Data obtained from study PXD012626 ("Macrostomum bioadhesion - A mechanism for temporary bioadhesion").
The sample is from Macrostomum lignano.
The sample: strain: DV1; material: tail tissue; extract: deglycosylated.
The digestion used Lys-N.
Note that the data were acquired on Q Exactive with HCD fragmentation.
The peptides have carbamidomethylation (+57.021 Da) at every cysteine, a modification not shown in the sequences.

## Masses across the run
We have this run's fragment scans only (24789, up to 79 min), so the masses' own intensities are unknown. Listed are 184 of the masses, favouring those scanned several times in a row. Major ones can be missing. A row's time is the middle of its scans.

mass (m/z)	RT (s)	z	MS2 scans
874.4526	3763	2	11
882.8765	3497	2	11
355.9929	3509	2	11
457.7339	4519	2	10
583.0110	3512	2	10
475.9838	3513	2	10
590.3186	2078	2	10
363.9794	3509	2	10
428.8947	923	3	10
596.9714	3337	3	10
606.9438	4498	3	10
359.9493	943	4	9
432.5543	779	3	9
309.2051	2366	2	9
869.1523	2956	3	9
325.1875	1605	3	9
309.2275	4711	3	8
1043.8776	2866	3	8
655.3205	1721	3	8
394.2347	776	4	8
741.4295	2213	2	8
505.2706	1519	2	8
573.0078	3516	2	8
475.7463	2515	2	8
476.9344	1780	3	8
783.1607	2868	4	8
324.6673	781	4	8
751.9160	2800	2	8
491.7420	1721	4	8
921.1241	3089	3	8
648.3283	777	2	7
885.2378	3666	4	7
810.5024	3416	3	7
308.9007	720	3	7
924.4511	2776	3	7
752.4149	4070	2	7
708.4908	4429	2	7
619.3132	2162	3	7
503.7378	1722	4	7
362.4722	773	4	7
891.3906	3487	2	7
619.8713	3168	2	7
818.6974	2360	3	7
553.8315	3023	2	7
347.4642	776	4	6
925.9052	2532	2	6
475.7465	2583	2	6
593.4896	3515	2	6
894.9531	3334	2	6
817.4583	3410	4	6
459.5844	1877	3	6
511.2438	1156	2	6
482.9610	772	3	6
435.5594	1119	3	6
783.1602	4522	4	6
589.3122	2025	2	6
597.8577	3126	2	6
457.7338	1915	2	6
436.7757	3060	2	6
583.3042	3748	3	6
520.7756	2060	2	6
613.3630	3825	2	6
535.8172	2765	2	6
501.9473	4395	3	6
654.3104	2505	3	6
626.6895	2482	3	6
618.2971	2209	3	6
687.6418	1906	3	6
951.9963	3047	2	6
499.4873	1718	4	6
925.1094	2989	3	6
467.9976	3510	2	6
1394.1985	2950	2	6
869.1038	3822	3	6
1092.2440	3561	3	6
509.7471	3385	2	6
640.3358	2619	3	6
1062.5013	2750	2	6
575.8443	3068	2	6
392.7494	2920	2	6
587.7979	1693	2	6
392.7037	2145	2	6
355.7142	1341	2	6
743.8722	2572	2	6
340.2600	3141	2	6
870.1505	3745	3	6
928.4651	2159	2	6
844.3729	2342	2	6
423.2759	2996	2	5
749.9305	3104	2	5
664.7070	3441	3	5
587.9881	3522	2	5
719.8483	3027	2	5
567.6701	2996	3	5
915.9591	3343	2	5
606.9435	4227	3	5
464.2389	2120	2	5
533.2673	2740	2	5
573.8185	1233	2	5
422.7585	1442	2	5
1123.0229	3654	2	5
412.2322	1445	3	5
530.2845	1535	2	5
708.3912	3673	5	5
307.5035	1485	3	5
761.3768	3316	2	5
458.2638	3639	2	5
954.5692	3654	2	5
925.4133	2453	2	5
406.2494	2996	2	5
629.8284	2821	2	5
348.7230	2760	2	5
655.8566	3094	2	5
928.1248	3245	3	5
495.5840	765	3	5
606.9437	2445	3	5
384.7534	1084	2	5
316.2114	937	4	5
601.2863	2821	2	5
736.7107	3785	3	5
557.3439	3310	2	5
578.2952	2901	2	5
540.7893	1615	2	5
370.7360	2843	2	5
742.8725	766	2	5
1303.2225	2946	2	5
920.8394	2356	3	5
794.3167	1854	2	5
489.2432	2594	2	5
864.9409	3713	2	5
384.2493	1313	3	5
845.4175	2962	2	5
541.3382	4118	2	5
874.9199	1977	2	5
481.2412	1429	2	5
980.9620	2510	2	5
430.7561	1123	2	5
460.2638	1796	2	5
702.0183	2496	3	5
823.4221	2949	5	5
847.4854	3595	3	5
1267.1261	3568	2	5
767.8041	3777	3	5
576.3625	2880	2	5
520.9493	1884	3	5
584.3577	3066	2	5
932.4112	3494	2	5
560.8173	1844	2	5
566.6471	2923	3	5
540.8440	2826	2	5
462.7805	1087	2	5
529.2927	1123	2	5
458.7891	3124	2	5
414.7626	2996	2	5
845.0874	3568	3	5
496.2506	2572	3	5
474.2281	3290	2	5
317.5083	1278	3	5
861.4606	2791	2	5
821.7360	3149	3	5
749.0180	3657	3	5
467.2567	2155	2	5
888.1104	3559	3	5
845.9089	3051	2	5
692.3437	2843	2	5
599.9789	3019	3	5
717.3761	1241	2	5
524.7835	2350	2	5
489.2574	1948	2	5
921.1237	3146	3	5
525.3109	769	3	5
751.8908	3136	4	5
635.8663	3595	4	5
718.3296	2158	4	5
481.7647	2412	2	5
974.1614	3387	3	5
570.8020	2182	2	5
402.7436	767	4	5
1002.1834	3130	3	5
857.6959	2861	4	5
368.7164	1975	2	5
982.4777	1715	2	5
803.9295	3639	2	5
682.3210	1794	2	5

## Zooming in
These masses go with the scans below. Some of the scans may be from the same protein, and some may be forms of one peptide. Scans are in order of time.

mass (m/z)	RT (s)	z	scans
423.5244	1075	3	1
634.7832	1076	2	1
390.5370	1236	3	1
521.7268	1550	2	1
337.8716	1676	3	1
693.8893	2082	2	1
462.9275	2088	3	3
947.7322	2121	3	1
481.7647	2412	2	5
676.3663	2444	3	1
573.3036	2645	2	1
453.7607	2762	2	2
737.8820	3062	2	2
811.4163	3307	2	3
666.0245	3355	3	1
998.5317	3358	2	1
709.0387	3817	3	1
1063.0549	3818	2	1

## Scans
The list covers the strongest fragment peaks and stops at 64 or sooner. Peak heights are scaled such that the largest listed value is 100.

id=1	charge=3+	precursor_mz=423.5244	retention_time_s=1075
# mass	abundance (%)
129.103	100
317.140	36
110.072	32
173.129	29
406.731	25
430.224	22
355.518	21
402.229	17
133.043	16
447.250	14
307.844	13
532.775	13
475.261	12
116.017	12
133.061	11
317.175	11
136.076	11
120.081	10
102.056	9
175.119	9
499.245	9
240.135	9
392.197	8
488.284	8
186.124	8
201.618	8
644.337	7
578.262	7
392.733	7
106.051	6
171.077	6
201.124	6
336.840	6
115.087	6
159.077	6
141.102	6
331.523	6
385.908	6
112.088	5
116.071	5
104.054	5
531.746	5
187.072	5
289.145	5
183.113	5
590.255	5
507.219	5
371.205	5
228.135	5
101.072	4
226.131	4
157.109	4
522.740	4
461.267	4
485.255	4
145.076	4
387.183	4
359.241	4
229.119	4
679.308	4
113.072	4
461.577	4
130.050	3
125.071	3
Assigned peaks: {"b2": 317.140, "b3": 430.224, "a3": 402.229, "immonium C(cam)": 133.043, "immonium E": 102.056, "y4": 392.197, "y6": 578.262, "immonium R-NH3": 112.088, "immonium M": 104.054, "b9++": 531.746, "a2": 289.145, "b4": 590.255, "b9-H2O++": 522.740, "y7": 679.308}
Match: RCLCTGEKGMG
Confidence in the match: 0.99
Protein: peptidylprolyl isomerase (A0A1I8I3L9)

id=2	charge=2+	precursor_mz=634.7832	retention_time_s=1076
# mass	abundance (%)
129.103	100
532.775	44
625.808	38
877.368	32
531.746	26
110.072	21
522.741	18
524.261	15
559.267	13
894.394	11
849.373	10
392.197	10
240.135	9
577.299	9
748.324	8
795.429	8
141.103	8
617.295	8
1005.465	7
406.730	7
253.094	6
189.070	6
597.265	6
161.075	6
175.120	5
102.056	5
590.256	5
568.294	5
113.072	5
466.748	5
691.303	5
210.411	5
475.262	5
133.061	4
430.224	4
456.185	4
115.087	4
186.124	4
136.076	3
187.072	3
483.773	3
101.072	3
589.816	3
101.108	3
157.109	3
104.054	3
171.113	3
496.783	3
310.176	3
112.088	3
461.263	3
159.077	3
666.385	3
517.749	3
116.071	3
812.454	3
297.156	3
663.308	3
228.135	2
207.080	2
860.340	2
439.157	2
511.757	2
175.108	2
Same neutral mass as scan 1, in a different charge state and at about the same time. The peaks in common include scan 1's b3, b4, b9++ and y4.
Assigned peaks: {"b7": 877.368, "b9++": 531.746, "b9-H2O++": 522.741, "a7": 849.373, "y4": 392.197, "b6": 748.324, "b8": 1005.465, "y2-H2O": 189.070, "b10++": 597.265, "immonium E": 102.056, "b4": 590.256, "b5": 691.303, "b3": 430.224, "immonium K": 101.108, "immonium M": 104.054, "immonium R-NH3": 112.088, "a5": 663.308, "y2": 207.080, "b7-NH3": 860.340}
Match: RCLCTGEKGMG
Confidence in the match: 0.99
Protein: peptidylprolyl isomerase (A0A1I8I3L9)

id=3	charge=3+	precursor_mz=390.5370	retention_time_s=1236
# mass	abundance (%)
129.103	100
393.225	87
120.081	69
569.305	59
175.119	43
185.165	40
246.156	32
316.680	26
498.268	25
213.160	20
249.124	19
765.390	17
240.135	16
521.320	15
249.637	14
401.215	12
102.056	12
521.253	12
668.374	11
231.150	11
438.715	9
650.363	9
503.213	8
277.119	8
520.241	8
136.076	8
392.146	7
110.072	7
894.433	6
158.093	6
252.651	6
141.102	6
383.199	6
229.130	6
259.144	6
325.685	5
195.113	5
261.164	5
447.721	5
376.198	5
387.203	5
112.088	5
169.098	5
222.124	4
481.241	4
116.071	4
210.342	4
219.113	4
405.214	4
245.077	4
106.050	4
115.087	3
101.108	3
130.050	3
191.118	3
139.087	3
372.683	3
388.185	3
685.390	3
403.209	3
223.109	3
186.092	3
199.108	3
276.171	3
Assigned peaks: {"y3": 393.225, "immonium F": 120.081, "y1": 175.119, "y2": 246.156, "y5-H2O++": 316.680, "internal FE-CO": 249.124, "y6": 765.390, "y4": 521.320, "immonium E": 102.056, "y8++": 521.253, "y7-H2O++": 438.715, "y5": 650.363, "b4-NH3": 503.213, "internal FE": 277.119, "b4": 520.241, "internal FED": 392.146, "y7": 894.433, "y1-NH3": 158.093, "y4-NH3++": 252.651, "y6++": 383.199, "y2-NH3": 229.130, "b2-NH3": 259.144, "y5++": 325.685, "y4++": 261.164, "y7++": 447.721, "y3-NH3": 376.198, "b3-H2O": 387.203, "immonium R-NH3": 112.088, "internal FA": 219.113, "b3": 405.214, "internal ED": 245.077, "a1": 101.108, "internal FA-CO": 191.118, "b3-NH3": 388.185, "b2": 276.171}
Match: KFEDEKFAR
Confidence in the match: 0.99
Protein: peptidylprolyl isomerase (A0A1I8I3L9)

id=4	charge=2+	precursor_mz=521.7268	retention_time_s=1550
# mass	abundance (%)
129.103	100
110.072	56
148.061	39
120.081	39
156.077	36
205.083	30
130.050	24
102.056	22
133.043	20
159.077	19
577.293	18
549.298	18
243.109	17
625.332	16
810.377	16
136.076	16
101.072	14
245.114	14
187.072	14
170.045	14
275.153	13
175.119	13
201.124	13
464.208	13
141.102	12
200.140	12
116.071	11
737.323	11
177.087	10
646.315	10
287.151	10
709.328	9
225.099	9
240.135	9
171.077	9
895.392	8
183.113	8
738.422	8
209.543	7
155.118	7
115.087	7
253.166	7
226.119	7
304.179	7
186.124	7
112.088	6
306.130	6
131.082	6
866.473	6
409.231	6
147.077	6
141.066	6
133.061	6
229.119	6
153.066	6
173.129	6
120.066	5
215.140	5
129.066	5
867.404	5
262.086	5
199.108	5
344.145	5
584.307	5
Assigned peaks: {"y1": 148.061, "immonium F": 120.081, "y2": 205.083, "y1-H2O": 130.050, "immonium E": 102.056, "immonium C(cam)": 133.043, "b4": 577.293, "a4": 549.298, "y2-H2O": 187.072, "b3": 464.208, "b5": 737.323, "b2-NH3": 287.151, "a5": 709.328, "b7": 895.392, "b2": 304.179, "immonium R-NH3": 112.088, "y3": 306.130, "a7": 867.404}
Match: FRCLCTGE
Confidence in the match: 0.99
Protein: peptidylprolyl isomerase (A0A1I8I3L9)

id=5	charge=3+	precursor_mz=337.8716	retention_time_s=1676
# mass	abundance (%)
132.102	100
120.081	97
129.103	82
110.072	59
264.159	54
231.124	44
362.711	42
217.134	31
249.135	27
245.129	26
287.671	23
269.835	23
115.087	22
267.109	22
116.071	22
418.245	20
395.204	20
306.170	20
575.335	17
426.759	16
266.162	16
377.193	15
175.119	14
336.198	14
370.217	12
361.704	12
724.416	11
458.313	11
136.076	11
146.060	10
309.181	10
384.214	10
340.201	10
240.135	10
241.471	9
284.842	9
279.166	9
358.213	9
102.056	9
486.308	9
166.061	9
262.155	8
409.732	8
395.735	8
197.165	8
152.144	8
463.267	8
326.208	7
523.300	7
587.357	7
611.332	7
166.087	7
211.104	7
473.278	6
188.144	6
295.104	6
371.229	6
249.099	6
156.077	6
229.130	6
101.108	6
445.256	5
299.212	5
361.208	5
Assigned peaks: {"y1": 132.102, "immonium F": 120.081, "immonium H": 110.072, "b2-NH3": 249.135, "b3": 395.204, "b2": 266.162, "b3-H2O": 377.193, "b6++": 384.214, "internal PFL": 358.213, "immonium E": 102.056, "internal KPFL": 486.308, "b4++": 262.155, "b4": 523.300, "a1": 101.108}
Match: KHEKPFLL
Confidence in the match: 0.99
Protein: peptidylprolyl isomerase (A0A1I8I3L9)

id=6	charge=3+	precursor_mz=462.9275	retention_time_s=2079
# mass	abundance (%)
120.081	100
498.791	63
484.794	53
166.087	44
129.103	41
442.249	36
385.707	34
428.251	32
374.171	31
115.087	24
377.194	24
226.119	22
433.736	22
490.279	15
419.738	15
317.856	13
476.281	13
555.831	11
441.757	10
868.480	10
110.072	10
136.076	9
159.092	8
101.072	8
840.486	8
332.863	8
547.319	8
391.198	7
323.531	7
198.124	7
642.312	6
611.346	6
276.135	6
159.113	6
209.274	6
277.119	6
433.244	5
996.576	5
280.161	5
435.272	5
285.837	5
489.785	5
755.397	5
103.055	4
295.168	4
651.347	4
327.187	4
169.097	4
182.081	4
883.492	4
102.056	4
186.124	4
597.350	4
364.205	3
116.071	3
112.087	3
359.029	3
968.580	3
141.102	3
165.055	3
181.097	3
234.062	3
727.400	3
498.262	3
Assigned peaks: {"immonium F": 120.081, "b9++": 498.791, "y1": 166.087, "b8++": 442.249, "b7++": 385.707, "y3-NH3": 374.171, "b7-NH3++": 377.194, "internal PQ": 226.119, "b8-NH3++": 433.736, "b9-NH3++": 490.279, "immonium H": 110.072, "immonium Q": 101.072, "b10++": 547.319, "y3": 391.198, "internal PQ-CO": 198.124, "b11++": 611.346, "y2-H2O": 276.135, "y2-NH3": 277.119, "b8-H2O++": 433.244, "b9": 996.576, "b9-H2O++": 489.785, "b2-NH3": 169.097, "b8": 883.492, "b2": 186.124, "immonium R-NH3": 112.087, "a9": 968.580, "internal GFHR": 498.262}
Match: KGSGFHRIIPQF
Confidence in the match: 0.99
Protein: peptidylprolyl isomerase (A0A1I8I3L9)

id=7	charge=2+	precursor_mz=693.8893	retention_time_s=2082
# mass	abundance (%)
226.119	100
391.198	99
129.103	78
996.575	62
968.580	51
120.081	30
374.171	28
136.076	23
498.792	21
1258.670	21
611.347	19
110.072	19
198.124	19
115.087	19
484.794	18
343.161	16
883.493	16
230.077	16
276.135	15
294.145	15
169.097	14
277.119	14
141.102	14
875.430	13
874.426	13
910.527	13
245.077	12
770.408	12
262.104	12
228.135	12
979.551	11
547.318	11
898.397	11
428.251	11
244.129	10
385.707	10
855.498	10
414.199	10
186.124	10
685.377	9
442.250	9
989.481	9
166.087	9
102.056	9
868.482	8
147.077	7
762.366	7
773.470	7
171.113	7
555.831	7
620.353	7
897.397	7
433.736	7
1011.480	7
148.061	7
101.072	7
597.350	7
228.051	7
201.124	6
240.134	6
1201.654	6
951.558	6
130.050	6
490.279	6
The same neutral mass as scan 6, at another charge and at about the same time. Shared peaks include that scan's b8, b8++, b9, b9++, b10++, b11++, y1 and y3.
Assigned peaks: {"internal PQ": 226.119, "y3": 391.198, "b9": 996.575, "a9": 968.580, "immonium F": 120.081, "y3-NH3": 374.171, "b9++": 498.792, "y11": 1258.670, "b11++": 611.347, "immonium H": 110.072, "internal PQ-CO": 198.124, "b8": 883.493, "y2-H2O": 276.135, "y2": 294.145, "b2-NH3": 169.097, "y2-NH3": 277.119, "y7": 910.527, "b7": 770.408, "b9-NH3": 979.551, "b10++": 547.318, "b7++": 385.707, "a8": 855.498, "b2": 186.124, "precursor-NH3++": 685.377, "b8++": 442.250, "y1": 166.087, "y6": 773.470, "b8-NH3++": 433.736, "immonium Q": 101.072, "y10": 1201.654, "b9-NH3++": 490.279}
Match: KGSGFHRIIPQF
Confidence in the match: 0.99
Protein: peptidylprolyl isomerase (A0A1I8I3L9)

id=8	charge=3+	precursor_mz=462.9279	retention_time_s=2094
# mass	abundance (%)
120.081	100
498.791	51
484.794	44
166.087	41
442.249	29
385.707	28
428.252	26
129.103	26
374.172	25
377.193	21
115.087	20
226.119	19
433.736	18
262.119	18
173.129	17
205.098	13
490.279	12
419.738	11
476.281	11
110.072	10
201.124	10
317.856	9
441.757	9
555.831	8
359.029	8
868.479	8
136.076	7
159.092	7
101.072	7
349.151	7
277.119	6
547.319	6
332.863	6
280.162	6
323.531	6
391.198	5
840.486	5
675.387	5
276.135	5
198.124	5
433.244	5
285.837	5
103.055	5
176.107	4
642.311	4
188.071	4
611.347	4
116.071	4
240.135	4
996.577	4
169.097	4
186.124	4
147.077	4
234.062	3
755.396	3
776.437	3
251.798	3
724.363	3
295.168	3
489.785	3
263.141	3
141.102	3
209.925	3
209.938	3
The same precursor as scan 6 and at about the same time. The peaks in common include that scan's b7++, b8++, b9, b9++, b10++, b11++, y1 and y3.
Assigned peaks: {"immonium F": 120.081, "b9++": 498.791, "y1": 166.087, "b8++": 442.249, "b7++": 385.707, "y3-NH3": 374.172, "b7-NH3++": 377.193, "internal PQ": 226.119, "b8-NH3++": 433.736, "internal GF": 205.098, "b9-NH3++": 490.279, "immonium H": 110.072, "immonium Q": 101.072, "internal GSGF": 349.151, "y2-NH3": 277.119, "b10++": 547.319, "y3": 391.198, "y2-H2O": 276.135, "internal PQ-CO": 198.124, "b8-H2O++": 433.244, "b11++": 611.347, "b9": 996.577, "b2-NH3": 169.097, "b2": 186.124, "b9-H2O++": 489.785}
Match: KGSGFHRIIPQF
Confidence in the match: 0.99
Protein: peptidylprolyl isomerase (A0A1I8I3L9)

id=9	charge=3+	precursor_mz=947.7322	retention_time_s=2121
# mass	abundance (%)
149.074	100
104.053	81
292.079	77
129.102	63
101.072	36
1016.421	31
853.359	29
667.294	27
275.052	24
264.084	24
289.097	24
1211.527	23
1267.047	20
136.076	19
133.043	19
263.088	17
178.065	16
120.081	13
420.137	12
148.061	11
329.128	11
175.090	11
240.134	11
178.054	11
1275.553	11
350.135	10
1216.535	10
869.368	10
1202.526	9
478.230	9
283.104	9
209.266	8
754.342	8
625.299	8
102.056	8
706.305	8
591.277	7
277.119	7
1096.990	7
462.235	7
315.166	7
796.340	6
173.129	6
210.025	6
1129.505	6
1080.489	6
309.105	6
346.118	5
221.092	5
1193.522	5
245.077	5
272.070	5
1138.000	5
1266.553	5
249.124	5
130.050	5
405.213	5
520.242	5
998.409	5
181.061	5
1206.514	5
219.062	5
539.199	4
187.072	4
Assigned peaks: {"immonium M": 104.053, "b2": 292.079, "immonium Q": 101.072, "y8": 1016.421, "y7": 853.359, "y5": 667.294, "a2": 264.084, "internal CQ": 289.097, "y23++": 1211.527, "y24-NH3++": 1267.047, "immonium Y": 136.076, "immonium C(cam)": 133.043, "y2": 263.088, "immonium F": 120.081, "b3": 420.137, "y1": 148.061, "y24++": 1275.553, "internal YGE": 350.135, "y10": 1216.535, "y23-H2O++": 1202.526, "internal YGEK": 478.230, "immonium E": 102.056, "internal FE": 277.119, "y20++": 1096.990, "internal GEKF": 462.235, "internal GEK": 315.166, "y6": 796.340, "y9": 1129.505, "internal CQG": 346.118, "internal YG": 221.092, "y2-H2O": 245.077, "y24-H2O++": 1266.553, "internal FT": 249.124, "y1-H2O": 130.050, "internal EKF": 405.213, "internal KFED": 520.242, "y8-H2O": 998.409, "y4": 539.199, "internal GE": 187.072}
Match: MCQGGDFTRGNGTGGESIYGEKFEDE
Confidence in the match: 0.90
Protein: peptidylprolyl isomerase (A0A1I8I3L9)

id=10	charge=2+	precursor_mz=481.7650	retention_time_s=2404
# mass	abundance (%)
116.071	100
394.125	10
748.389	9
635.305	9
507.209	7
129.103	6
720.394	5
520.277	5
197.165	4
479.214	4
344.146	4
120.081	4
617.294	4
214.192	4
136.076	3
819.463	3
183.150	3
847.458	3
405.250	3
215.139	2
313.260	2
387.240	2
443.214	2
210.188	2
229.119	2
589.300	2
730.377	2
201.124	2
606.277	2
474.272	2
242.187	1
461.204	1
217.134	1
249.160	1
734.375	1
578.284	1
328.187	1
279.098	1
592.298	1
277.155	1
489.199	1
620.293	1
Assigned peaks: {"y1": 116.071, "internal YDD": 394.125, "b6": 748.389, "b5": 635.305, "internal LYDD": 507.209, "a6": 720.394, "b4": 520.277, "internal DDL": 344.146, "b5-H2O": 617.294, "a2": 214.192, "immonium Y": 136.076, "a7": 819.463, "b7": 847.458, "b3": 405.250, "y2": 215.139, "b3-H2O": 387.240, "internal DDLV": 443.214, "internal DL": 229.119, "b6-H2O": 730.377, "internal DL-CO": 201.124, "b2": 242.187, "internal LY-CO": 249.160, "internal DLV": 328.187, "internal YD": 279.098, "internal LY": 277.155}
Match: KLYDDLVP
Confidence in the match: 0.99
Protein: peptidylprolyl isomerase (A0A1I8I3L9)

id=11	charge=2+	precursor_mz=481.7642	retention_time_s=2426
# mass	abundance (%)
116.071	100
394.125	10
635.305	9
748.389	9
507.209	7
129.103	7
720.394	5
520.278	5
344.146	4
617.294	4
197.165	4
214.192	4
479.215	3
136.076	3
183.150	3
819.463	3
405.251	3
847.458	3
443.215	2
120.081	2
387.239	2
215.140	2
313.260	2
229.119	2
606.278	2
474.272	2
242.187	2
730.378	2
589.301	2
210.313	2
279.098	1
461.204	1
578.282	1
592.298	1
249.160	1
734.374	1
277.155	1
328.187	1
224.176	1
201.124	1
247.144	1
The same precursor as scan 10 and at about the same time. Recurring here: scan 10's b2, b3, b4, b5, b6, b7, y1 and y2.
Assigned peaks: {"y1": 116.071, "internal YDD": 394.125, "b5": 635.305, "b6": 748.389, "internal LYDD": 507.209, "a6": 720.394, "b4": 520.278, "internal DDL": 344.146, "b5-H2O": 617.294, "a2": 214.192, "immonium Y": 136.076, "a7": 819.463, "b3": 405.251, "b7": 847.458, "internal DDLV": 443.215, "b3-H2O": 387.239, "y2": 215.140, "internal DL": 229.119, "b2": 242.187, "b6-H2O": 730.378, "internal YD": 279.098, "internal LY-CO": 249.160, "internal LY": 277.155, "internal DLV": 328.187, "b2-H2O": 224.176, "internal DL-CO": 201.124}
Match: KLYDDLVP
Confidence in the match: 0.99
Protein: peptidylprolyl isomerase (A0A1I8I3L9)

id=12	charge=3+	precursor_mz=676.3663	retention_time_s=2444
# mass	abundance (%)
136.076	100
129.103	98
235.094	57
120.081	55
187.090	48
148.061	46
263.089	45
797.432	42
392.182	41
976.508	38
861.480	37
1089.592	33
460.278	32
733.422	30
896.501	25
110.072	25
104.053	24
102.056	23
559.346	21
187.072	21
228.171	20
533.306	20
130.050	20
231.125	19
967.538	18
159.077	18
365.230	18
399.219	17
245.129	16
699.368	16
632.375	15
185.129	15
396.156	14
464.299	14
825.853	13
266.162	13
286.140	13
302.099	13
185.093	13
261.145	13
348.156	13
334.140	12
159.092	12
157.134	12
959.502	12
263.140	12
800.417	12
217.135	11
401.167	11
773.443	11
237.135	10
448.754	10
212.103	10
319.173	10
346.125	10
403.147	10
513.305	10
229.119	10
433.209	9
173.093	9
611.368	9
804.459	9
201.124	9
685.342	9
Assigned peaks: {"immonium F": 120.081, "y1": 148.061, "b7": 797.432, "y4": 460.278, "b8": 896.501, "immonium H": 110.072, "immonium E": 102.056, "y5": 559.346, "y1-H2O": 130.050, "b9": 967.538, "b3": 365.230, "b7++": 399.219, "b4": 464.299, "b2": 266.162, "internal GEV": 286.140, "internal GED": 302.099, "y2": 261.145, "internal FGE": 334.140, "y9": 959.502, "internal GEDV": 401.167, "y7": 773.443, "b8++": 448.754, "internal TGED": 403.147, "internal VFGE": 433.209, "b5": 611.368, "b13++": 685.342}
Match: KHVVFGEVATGEDVVKAIE
Confidence in the match: 0.99
Protein: a variant or close relative of peptidylprolyl isomerase (A0A1I8I3L9)

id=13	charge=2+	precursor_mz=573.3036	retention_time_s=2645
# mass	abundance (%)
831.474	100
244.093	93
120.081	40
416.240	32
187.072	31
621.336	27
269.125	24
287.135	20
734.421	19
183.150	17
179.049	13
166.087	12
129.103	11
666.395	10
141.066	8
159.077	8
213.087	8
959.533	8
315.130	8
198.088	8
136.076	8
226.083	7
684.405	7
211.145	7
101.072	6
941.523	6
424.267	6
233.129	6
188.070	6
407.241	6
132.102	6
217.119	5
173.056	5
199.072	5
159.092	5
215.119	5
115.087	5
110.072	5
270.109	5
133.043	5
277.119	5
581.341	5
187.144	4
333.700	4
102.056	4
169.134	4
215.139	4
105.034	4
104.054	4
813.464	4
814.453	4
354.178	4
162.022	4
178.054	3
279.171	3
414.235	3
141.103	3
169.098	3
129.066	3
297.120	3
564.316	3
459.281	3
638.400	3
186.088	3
Assigned peaks: {"y7": 831.474, "b3": 244.093, "immonium F": 120.081, "y7++": 416.240, "b2": 187.072, "y5": 621.336, "a4": 287.135, "y6": 734.421, "internal PL-CO": 183.150, "y1": 166.087, "internal PLGRIE": 666.395, "a2": 159.077, "y9": 959.533, "b4": 315.130, "b3-H2O": 226.083, "internal PL": 211.145, "internal GA-CO": 101.072, "y9-H2O": 941.523, "internal PLGR": 424.267, "internal DG": 173.056, "y2-H2O": 277.119, "immonium E": 102.056, "y7-H2O": 813.464, "y7-NH3": 814.453, "internal AP-CO": 141.103, "internal AP": 169.098, "internal GA": 129.066, "b4-H2O": 297.120, "y4": 564.316}
Match: ADGAPLGRIEF
Confidence in the match: 0.99
Protein: peptidylprolyl isomerase (A0A1I8I3L9)

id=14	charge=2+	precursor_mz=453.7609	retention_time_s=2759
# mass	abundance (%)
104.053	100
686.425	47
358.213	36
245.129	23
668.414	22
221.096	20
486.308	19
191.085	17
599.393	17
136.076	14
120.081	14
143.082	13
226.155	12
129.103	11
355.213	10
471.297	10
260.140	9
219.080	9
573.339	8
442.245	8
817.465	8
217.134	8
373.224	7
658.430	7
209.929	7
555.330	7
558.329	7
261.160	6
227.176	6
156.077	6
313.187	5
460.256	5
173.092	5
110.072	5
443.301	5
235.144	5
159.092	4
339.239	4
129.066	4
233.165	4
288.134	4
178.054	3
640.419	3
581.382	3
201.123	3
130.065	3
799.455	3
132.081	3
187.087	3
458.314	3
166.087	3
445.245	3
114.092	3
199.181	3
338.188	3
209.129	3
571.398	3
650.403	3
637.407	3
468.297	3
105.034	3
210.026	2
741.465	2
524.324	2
Assigned peaks: {"immonium M": 104.053, "b6": 686.425, "internal PFL": 358.213, "internal PF": 245.129, "b6-H2O": 668.414, "y2": 221.096, "b4": 486.308, "internal SM-CO": 191.085, "b5": 599.393, "immonium F": 120.081, "b2": 226.155, "b3-H2O": 355.213, "internal PFLL": 471.297, "internal SM": 219.080, "b7": 817.465, "internal PF-CO": 217.134, "b3": 373.224, "a6": 658.430, "internal PFLLS": 558.329, "internal FL": 261.160, "internal LL": 227.176, "b4-NH3++": 235.144, "internal FL-CO": 233.165, "b5-H2O": 581.382, "internal LS": 201.123, "b7-H2O": 799.455, "a4": 458.314, "precursor-NH3++": 445.245, "internal LL-CO": 199.181, "b2-NH3": 209.129, "a5": 571.398, "b4-H2O": 468.297}
Match: KPFLLSMA
Confidence in the match: 0.99
Protein: peptidylprolyl isomerase (A0A1I8I3L9)

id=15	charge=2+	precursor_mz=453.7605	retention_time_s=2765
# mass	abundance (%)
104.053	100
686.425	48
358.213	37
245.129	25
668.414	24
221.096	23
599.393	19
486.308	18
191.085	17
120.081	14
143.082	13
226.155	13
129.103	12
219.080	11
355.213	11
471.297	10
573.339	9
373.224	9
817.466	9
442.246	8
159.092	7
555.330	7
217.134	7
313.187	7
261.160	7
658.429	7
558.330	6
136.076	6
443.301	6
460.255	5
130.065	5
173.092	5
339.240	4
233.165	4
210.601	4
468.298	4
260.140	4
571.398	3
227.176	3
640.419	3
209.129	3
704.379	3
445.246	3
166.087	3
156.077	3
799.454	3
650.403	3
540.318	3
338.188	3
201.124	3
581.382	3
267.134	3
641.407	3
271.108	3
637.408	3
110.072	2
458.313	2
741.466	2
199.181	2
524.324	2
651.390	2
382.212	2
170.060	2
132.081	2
The same precursor as scan 14 and at about the same time. The peaks in common include scan 14's b2, b3, b4, b5, b6, b7 and y2.
Assigned peaks: {"immonium M": 104.053, "b6": 686.425, "internal PFL": 358.213, "internal PF": 245.129, "b6-H2O": 668.414, "y2": 221.096, "b5": 599.393, "b4": 486.308, "internal SM-CO": 191.085, "immonium F": 120.081, "b2": 226.155, "internal SM": 219.080, "b3-H2O": 355.213, "internal PFLL": 471.297, "b3": 373.224, "b7": 817.466, "internal PF-CO": 217.134, "internal FL": 261.160, "a6": 658.429, "internal PFLLS": 558.330, "internal FL-CO": 233.165, "b4-H2O": 468.298, "a5": 571.398, "internal LL": 227.176, "b2-NH3": 209.129, "precursor-NH3++": 445.246, "b7-H2O": 799.454, "internal LS": 201.124, "b5-H2O": 581.382, "a4": 458.313, "internal LL-CO": 199.181}
Match: KPFLLSMA
Confidence in the match: 0.99
Protein: peptidylprolyl isomerase (A0A1I8I3L9)

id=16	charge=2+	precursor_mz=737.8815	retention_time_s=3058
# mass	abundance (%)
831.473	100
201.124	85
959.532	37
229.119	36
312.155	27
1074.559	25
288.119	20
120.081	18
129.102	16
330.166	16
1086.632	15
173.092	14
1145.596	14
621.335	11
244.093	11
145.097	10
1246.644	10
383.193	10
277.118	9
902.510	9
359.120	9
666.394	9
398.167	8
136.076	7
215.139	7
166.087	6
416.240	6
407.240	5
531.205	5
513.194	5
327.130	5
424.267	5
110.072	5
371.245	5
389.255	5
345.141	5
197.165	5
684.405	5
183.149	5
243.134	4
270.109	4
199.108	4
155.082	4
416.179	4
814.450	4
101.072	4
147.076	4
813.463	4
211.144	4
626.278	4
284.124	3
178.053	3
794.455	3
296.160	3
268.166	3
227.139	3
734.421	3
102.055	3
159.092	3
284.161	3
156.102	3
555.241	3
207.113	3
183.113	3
Compared with scan 13, the neutral mass is about 329.16 Da heavier. Recurring here: scan 13's y1, y5, y6, y7, y7++ and y9.
Assigned peaks: {"y7": 831.473, "a2": 201.124, "y9": 959.532, "b2": 229.119, "b3-H2O": 312.155, "y10": 1074.559, "internal TAD": 288.119, "immonium F": 120.081, "b3": 330.166, "internal TA": 173.092, "y11": 1145.596, "y5": 621.335, "internal ADG": 244.093, "internal TA-CO": 145.097, "y12": 1246.644, "b4-H2O": 383.193, "y2-H2O": 277.118, "y8": 902.510, "internal PLGRIE": 666.394, "internal IT": 215.139, "y1": 166.087, "y7++": 416.240, "internal PLGR": 424.267, "internal TADG": 345.141, "internal PL-CO": 183.149, "internal IE": 243.134, "internal TAD-H2O": 270.109, "internal TA-H2O": 155.082, "y7-NH3": 814.450, "y7-H2O": 813.463, "internal PL": 211.144, "b7-H2O": 626.278, "internal PLG": 268.166, "y6": 734.421, "immonium E": 102.055, "b6-H2O": 555.241}
Match: DITADGAPLGRIEF
Confidence in the match: 0.99
Protein: peptidylprolyl isomerase (A0A1I8I3L9)

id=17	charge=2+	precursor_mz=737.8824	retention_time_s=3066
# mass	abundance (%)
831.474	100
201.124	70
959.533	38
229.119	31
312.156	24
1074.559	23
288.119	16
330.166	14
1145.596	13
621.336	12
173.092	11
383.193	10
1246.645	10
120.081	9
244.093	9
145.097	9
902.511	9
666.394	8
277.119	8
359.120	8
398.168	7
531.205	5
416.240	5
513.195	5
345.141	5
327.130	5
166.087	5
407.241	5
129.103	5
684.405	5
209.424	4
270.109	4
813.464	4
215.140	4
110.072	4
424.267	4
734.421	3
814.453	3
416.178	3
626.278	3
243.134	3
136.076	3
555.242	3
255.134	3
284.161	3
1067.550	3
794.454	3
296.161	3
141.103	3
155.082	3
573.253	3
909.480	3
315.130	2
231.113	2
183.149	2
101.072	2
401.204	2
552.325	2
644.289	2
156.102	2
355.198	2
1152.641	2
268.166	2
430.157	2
Same precursor as scan 16 and at about the same time. The peaks in common include scan 16's y6, y7, y7++, y8, y9, y10, y11 and y12.
Assigned peaks: {"y7": 831.474, "a2": 201.124, "y9": 959.533, "b2": 229.119, "b3-H2O": 312.156, "y10": 1074.559, "internal TAD": 288.119, "b3": 330.166, "y11": 1145.596, "y5": 621.336, "internal TA": 173.092, "b4-H2O": 383.193, "y12": 1246.645, "immonium F": 120.081, "internal ADG": 244.093, "internal TA-CO": 145.097, "y8": 902.511, "internal PLGRIE": 666.394, "y2-H2O": 277.119, "y7++": 416.240, "internal TADG": 345.141, "y1": 166.087, "internal TAD-H2O": 270.109, "y7-H2O": 813.464, "internal IT": 215.140, "internal PLGR": 424.267, "y6": 734.421, "y7-NH3": 814.453, "b7-H2O": 626.278, "internal IE": 243.134, "b6-H2O": 555.242, "b11": 1067.550, "internal TA-H2O": 155.082, "b6": 573.253, "internal ADGA": 315.130, "b4": 401.204, "b7": 644.289, "internal PLG": 268.166}
Match: DITADGAPLGRIEF
Confidence in the match: 0.99
Protein: peptidylprolyl isomerase (A0A1I8I3L9)

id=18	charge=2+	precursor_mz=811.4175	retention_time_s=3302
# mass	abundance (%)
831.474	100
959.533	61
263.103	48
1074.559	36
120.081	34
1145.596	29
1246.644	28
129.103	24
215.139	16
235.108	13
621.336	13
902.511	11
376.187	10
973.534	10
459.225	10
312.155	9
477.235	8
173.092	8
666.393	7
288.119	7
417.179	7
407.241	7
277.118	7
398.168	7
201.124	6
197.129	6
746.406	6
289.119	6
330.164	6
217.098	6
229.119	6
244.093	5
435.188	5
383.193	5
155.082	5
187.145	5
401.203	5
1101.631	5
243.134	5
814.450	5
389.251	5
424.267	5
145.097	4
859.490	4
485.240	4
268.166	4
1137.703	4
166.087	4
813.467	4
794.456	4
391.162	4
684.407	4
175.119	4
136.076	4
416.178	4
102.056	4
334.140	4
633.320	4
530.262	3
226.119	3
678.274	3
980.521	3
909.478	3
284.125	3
Relative to scan 17, the neutral mass is about 147.07 Da heavier. The peaks in common include that scan's y1, y5, y7, y8, y9, y10, y11 and y12. Moved by the same mass: scan 17's b2 to 376.187 (b3 here), b3 to 477.235 (b4 here).
Assigned peaks: {"y7": 831.474, "y9": 959.533, "b2": 263.103, "y10": 1074.559, "immonium F": 120.081, "y11": 1145.596, "y12": 1246.644, "internal IT": 215.139, "a2": 235.108, "y5": 621.336, "y8": 902.511, "b3": 376.187, "b4-H2O": 459.225, "internal DIT-H2O": 312.155, "b4": 477.235, "internal TA": 173.092, "internal PLGRIE": 666.393, "internal TAD": 288.119, "y2-H2O": 277.118, "internal DI-CO": 201.124, "internal IT-H2O": 197.129, "internal DIT": 330.164, "internal DI": 229.119, "internal ADG": 244.093, "internal TA-H2O": 155.082, "internal IT-CO": 187.145, "internal DITA": 401.203, "internal IE": 243.134, "y7-NH3": 814.450, "internal PLGR": 424.267, "internal TA-CO": 145.097, "internal PLG": 268.166, "y1": 166.087, "y7-H2O": 813.467, "immonium E": 102.056, "b5-H2O": 530.262, "internal GAP": 226.119}
Match: FDITADGAPLGRIEF
Confidence in the match: 0.99
Protein: peptidylprolyl isomerase (A0A1I8I3L9)

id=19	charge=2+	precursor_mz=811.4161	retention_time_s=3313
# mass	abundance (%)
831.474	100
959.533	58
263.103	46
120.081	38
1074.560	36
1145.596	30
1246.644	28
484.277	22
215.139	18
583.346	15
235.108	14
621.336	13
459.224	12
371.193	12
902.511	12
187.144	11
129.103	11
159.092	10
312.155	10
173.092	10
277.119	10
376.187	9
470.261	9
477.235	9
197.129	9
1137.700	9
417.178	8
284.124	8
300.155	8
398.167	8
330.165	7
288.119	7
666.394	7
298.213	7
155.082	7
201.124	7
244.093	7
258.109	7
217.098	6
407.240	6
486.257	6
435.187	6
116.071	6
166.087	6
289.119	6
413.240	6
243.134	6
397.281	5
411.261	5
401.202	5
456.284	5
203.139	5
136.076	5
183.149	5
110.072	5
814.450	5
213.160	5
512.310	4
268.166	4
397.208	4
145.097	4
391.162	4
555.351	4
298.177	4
The same precursor as scan 18 and at about the same time. Shared peaks include that scan's y1, y5, y7, y8, y9, y10, y11 and y12.
Assigned peaks: {"y7": 831.474, "y9": 959.533, "b2": 263.103, "immonium F": 120.081, "y10": 1074.560, "y11": 1145.596, "y12": 1246.644, "internal IT": 215.139, "a2": 235.108, "y5": 621.336, "b4-H2O": 459.224, "y8": 902.511, "internal IT-CO": 187.144, "internal DIT-H2O": 312.155, "internal TA": 173.092, "y2-H2O": 277.119, "b3": 376.187, "b4": 477.235, "internal IT-H2O": 197.129, "internal DIT": 330.165, "internal TAD": 288.119, "internal PLGRIE": 666.394, "internal TA-H2O": 155.082, "internal ADG": 244.093, "y1": 166.087, "internal IE": 243.134, "internal DITA": 401.202, "y7-NH3": 814.450, "internal PLG": 268.166, "internal TA-CO": 145.097}
Match: FDITADGAPLGRIEF
Confidence in the match: 0.99
Protein: peptidylprolyl isomerase (A0A1I8I3L9)

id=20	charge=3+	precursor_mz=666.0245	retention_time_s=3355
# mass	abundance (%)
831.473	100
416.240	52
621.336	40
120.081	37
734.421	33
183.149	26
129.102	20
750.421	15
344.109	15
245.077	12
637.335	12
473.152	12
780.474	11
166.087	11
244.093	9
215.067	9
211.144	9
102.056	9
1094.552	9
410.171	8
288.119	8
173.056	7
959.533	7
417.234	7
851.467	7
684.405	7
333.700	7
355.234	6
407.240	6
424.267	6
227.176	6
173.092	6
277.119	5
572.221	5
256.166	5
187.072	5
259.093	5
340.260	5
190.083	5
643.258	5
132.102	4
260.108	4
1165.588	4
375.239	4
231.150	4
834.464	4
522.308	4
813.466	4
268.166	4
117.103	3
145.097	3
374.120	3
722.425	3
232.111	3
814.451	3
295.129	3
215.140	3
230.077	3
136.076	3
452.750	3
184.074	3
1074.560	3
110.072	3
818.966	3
Against scan 18, this peptide measures about 374.23 Da heavier. The peaks in common include scan 18's y1, y5, y7, y9 and y10. Moved by the same mass: that scan's b2 to 637.335 (b5 here), b3 to 750.421 (b6 here), b4 to 851.467 (b7 here).
Assigned peaks: {"y7": 831.473, "y7++": 416.240, "y5": 621.336, "immonium F": 120.081, "y6": 734.421, "b6": 750.421, "b5": 637.335, "y1": 166.087, "internal ADG": 244.093, "b2-NH3": 211.144, "immonium E": 102.056, "b10": 1094.552, "internal FFD": 410.171, "internal TAD": 288.119, "internal DG": 173.056, "y9": 959.533, "b7-H2O++": 417.234, "b7": 851.467, "internal PLGR": 424.267, "internal TA": 173.092, "y2-H2O": 277.119, "internal AD": 187.072, "b11": 1165.588, "b3": 375.239, "b4": 522.308, "y7-H2O": 813.466, "internal PLG": 268.166, "internal TA-CO": 145.097, "a6": 722.425, "y7-NH3": 814.451, "y2": 295.129, "internal IT": 215.140, "b8-H2O++": 452.750, "y10": 1074.560}
Match: KVFFDITADGAPLGRIEF
Confidence in the match: 0.99
Protein: peptidylprolyl isomerase (A0A1I8I3L9)

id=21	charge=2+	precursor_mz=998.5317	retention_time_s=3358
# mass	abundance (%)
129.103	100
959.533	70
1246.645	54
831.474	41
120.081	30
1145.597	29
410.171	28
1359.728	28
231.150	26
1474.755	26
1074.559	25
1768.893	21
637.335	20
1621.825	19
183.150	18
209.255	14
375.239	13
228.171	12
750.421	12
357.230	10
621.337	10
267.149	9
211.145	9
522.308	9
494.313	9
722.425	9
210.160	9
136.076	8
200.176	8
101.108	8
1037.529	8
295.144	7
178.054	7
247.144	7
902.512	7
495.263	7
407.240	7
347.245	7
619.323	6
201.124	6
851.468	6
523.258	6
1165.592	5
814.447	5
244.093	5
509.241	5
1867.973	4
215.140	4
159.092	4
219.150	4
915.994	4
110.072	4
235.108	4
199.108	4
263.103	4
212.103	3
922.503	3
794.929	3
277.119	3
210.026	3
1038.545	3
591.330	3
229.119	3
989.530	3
The same neutral mass as scan 20, in a different charge state and at about the same time. Recurring here: that scan's b5, b6, b7, b11, y5, y7, y9 and y10.
Assigned peaks: {"y9": 959.533, "y12": 1246.645, "y7": 831.474, "immonium F": 120.081, "y11": 1145.597, "internal FFD": 410.171, "y13": 1359.728, "y14": 1474.755, "y10": 1074.559, "y16": 1768.893, "b5": 637.335, "y15": 1621.825, "b3": 375.239, "b2": 228.171, "b6": 750.421, "b3-H2O": 357.230, "y5": 621.337, "internal FF-CO": 267.149, "b2-NH3": 211.145, "b4": 522.308, "a4": 494.313, "a6": 722.425, "b2-H2O": 210.160, "a2": 200.176, "a1": 101.108, "b9": 1037.529, "internal FF": 295.144, "internal VF": 247.144, "y8": 902.512, "a3": 347.245, "b5-H2O": 619.323, "internal DI-CO": 201.124, "b7": 851.468, "internal FFDI": 523.258, "b11": 1165.592, "y7-NH3": 814.447, "internal ADG": 244.093, "internal VFFD": 509.241, "y17": 1867.973, "internal IT": 215.140, "internal VF-CO": 219.150, "b17++": 915.994, "internal FD-CO": 235.108, "internal FD": 263.103, "b8": 922.503, "b15++": 794.929, "y2-H2O": 277.119, "internal DI": 229.119, "precursor-H2O++": 989.530}
Match: KVFFDITADGAPLGRIEF
Confidence in the match: 0.99
Protein: peptidylprolyl isomerase (A0A1I8I3L9)

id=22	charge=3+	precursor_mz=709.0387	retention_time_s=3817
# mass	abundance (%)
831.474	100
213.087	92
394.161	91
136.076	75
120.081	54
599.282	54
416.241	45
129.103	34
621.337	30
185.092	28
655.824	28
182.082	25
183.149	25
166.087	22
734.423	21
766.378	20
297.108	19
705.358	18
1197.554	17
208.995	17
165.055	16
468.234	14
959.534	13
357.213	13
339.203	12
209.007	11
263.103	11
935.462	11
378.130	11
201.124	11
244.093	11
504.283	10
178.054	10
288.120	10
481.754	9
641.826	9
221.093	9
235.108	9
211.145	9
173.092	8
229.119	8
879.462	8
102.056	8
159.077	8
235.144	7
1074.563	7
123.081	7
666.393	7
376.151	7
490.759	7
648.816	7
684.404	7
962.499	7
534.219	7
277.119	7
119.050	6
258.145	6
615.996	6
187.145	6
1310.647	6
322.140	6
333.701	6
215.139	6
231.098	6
Against scan 20, the neutral mass is about 129.04 Da heavier. Recurring here: that scan's y1, y5, y6, y7, y7++, y9 and y10. Shifted by that mass: scan 20's b3 to 504.283 (b4 here), b5 to 766.378 (b6 here), b6 to 879.462 (b7 here).
Assigned peaks: {"y7": 831.474, "immonium F": 120.081, "y7++": 416.241, "y5": 621.337, "y1": 166.087, "y6": 734.423, "b6": 766.378, "y9": 959.534, "b3": 357.213, "b3-H2O": 339.203, "internal ADG": 244.093, "b4": 504.283, "internal TAD": 288.120, "b8-H2O++": 481.754, "b7": 879.462, "a1": 102.056, "y10": 1074.563, "internal PLGRIE": 666.393, "b8++": 490.759, "b8-H2O": 962.499, "y2-H2O": 277.119, "b2": 258.145}
Match: [+42.0106]-SKVFFDITADGAPLGRIEF
Confidence in the match: 0.98
Protein: peptidylprolyl isomerase (A0A1I8I3L9)

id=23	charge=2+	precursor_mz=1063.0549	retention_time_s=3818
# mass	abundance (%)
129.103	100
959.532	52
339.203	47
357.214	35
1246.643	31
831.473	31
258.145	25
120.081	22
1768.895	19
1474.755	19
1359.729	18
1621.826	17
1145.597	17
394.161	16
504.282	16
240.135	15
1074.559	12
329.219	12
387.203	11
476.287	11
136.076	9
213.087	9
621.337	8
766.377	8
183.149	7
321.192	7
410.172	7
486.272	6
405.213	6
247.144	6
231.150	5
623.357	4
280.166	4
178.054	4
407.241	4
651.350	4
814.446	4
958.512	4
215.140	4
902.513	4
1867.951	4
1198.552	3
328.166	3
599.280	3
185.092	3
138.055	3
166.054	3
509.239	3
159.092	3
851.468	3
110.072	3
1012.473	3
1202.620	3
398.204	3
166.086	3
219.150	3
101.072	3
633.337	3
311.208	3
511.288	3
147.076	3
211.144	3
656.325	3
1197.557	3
The same neutral mass as scan 22, in a different charge state and at about the same time. Recurring here: that scan's b3, b4, b6, y1, y5, y7, y9 and y10.
Assigned peaks: {"y9": 959.532, "b3-H2O": 339.203, "b3": 357.214, "y12": 1246.643, "y7": 831.473, "b2": 258.145, "immonium F": 120.081, "y16": 1768.895, "y14": 1474.755, "y13": 1359.729, "y15": 1621.826, "y11": 1145.597, "b4": 504.282, "b2-H2O": 240.135, "y10": 1074.559, "a3": 329.219, "a4": 476.287, "y5": 621.337, "b6": 766.377, "internal PL-CO": 183.149, "internal FFD": 410.172, "b4-H2O": 486.272, "internal VF": 247.144, "a5": 623.357, "b5": 651.350, "y7-NH3": 814.446, "internal IT": 215.140, "y8": 902.513, "y17": 1867.951, "internal VFFD": 509.239, "y1": 166.086, "internal VF-CO": 219.150, "b5-H2O": 633.337, "internal PL": 211.144}
Match: [+42.0106]-SKVFFDITADGAPLGRIEF
Confidence in the match: 0.98
Protein: peptidylprolyl isomerase (A0A1I8I3L9)

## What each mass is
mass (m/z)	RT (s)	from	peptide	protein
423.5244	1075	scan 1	RCLCTGEKGMG	peptidylprolyl isomerase (A0A1I8I3L9)
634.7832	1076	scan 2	RCLCTGEKGMG	peptidylprolyl isomerase (A0A1I8I3L9)
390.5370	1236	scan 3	KFEDEKFAR	peptidylprolyl isomerase (A0A1I8I3L9)
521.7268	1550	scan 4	FRCLCTGE	peptidylprolyl isomerase (A0A1I8I3L9)
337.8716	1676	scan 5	KHEKPFLL	peptidylprolyl isomerase (A0A1I8I3L9)
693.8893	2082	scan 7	KGSGFHRIIPQF	peptidylprolyl isomerase (A0A1I8I3L9)
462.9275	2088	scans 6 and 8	KGSGFHRIIPQF	peptidylprolyl isomerase (A0A1I8I3L9)
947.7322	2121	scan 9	MCQGGDFTRGNGTGGESIYGEKFEDE	peptidylprolyl isomerase (A0A1I8I3L9)
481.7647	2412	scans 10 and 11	KLYDDLVP	peptidylprolyl isomerase (A0A1I8I3L9)
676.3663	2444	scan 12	KHVVFGEVATGEDVVKAIE	a variant or close relative of peptidylprolyl isomerase (A0A1I8I3L9)
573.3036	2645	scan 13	ADGAPLGRIEF	peptidylprolyl isomerase (A0A1I8I3L9)
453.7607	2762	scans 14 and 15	KPFLLSMA	peptidylprolyl isomerase (A0A1I8I3L9)
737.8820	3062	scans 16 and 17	DITADGAPLGRIEF	peptidylprolyl isomerase (A0A1I8I3L9)
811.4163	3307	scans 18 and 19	FDITADGAPLGRIEF	peptidylprolyl isomerase (A0A1I8I3L9)
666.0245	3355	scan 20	KVFFDITADGAPLGRIEF	peptidylprolyl isomerase (A0A1I8I3L9)
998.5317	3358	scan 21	KVFFDITADGAPLGRIEF	peptidylprolyl isomerase (A0A1I8I3L9)
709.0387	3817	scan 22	[+42.0106]-SKVFFDITADGAPLGRIEF	peptidylprolyl isomerase (A0A1I8I3L9)
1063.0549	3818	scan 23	[+42.0106]-SKVFFDITADGAPLGRIEF	peptidylprolyl isomerase (A0A1I8I3L9)

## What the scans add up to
- Scans 1, 2, 3, 4, 5, 6, 7, 8, 9, 10, 11, 12, 13, 14, 15, 16, 17, 18, 19, 20, 21, 22 and 23: 14 peptides of peptidylprolyl isomerase (A0A1I8I3L9) or of its close relatives.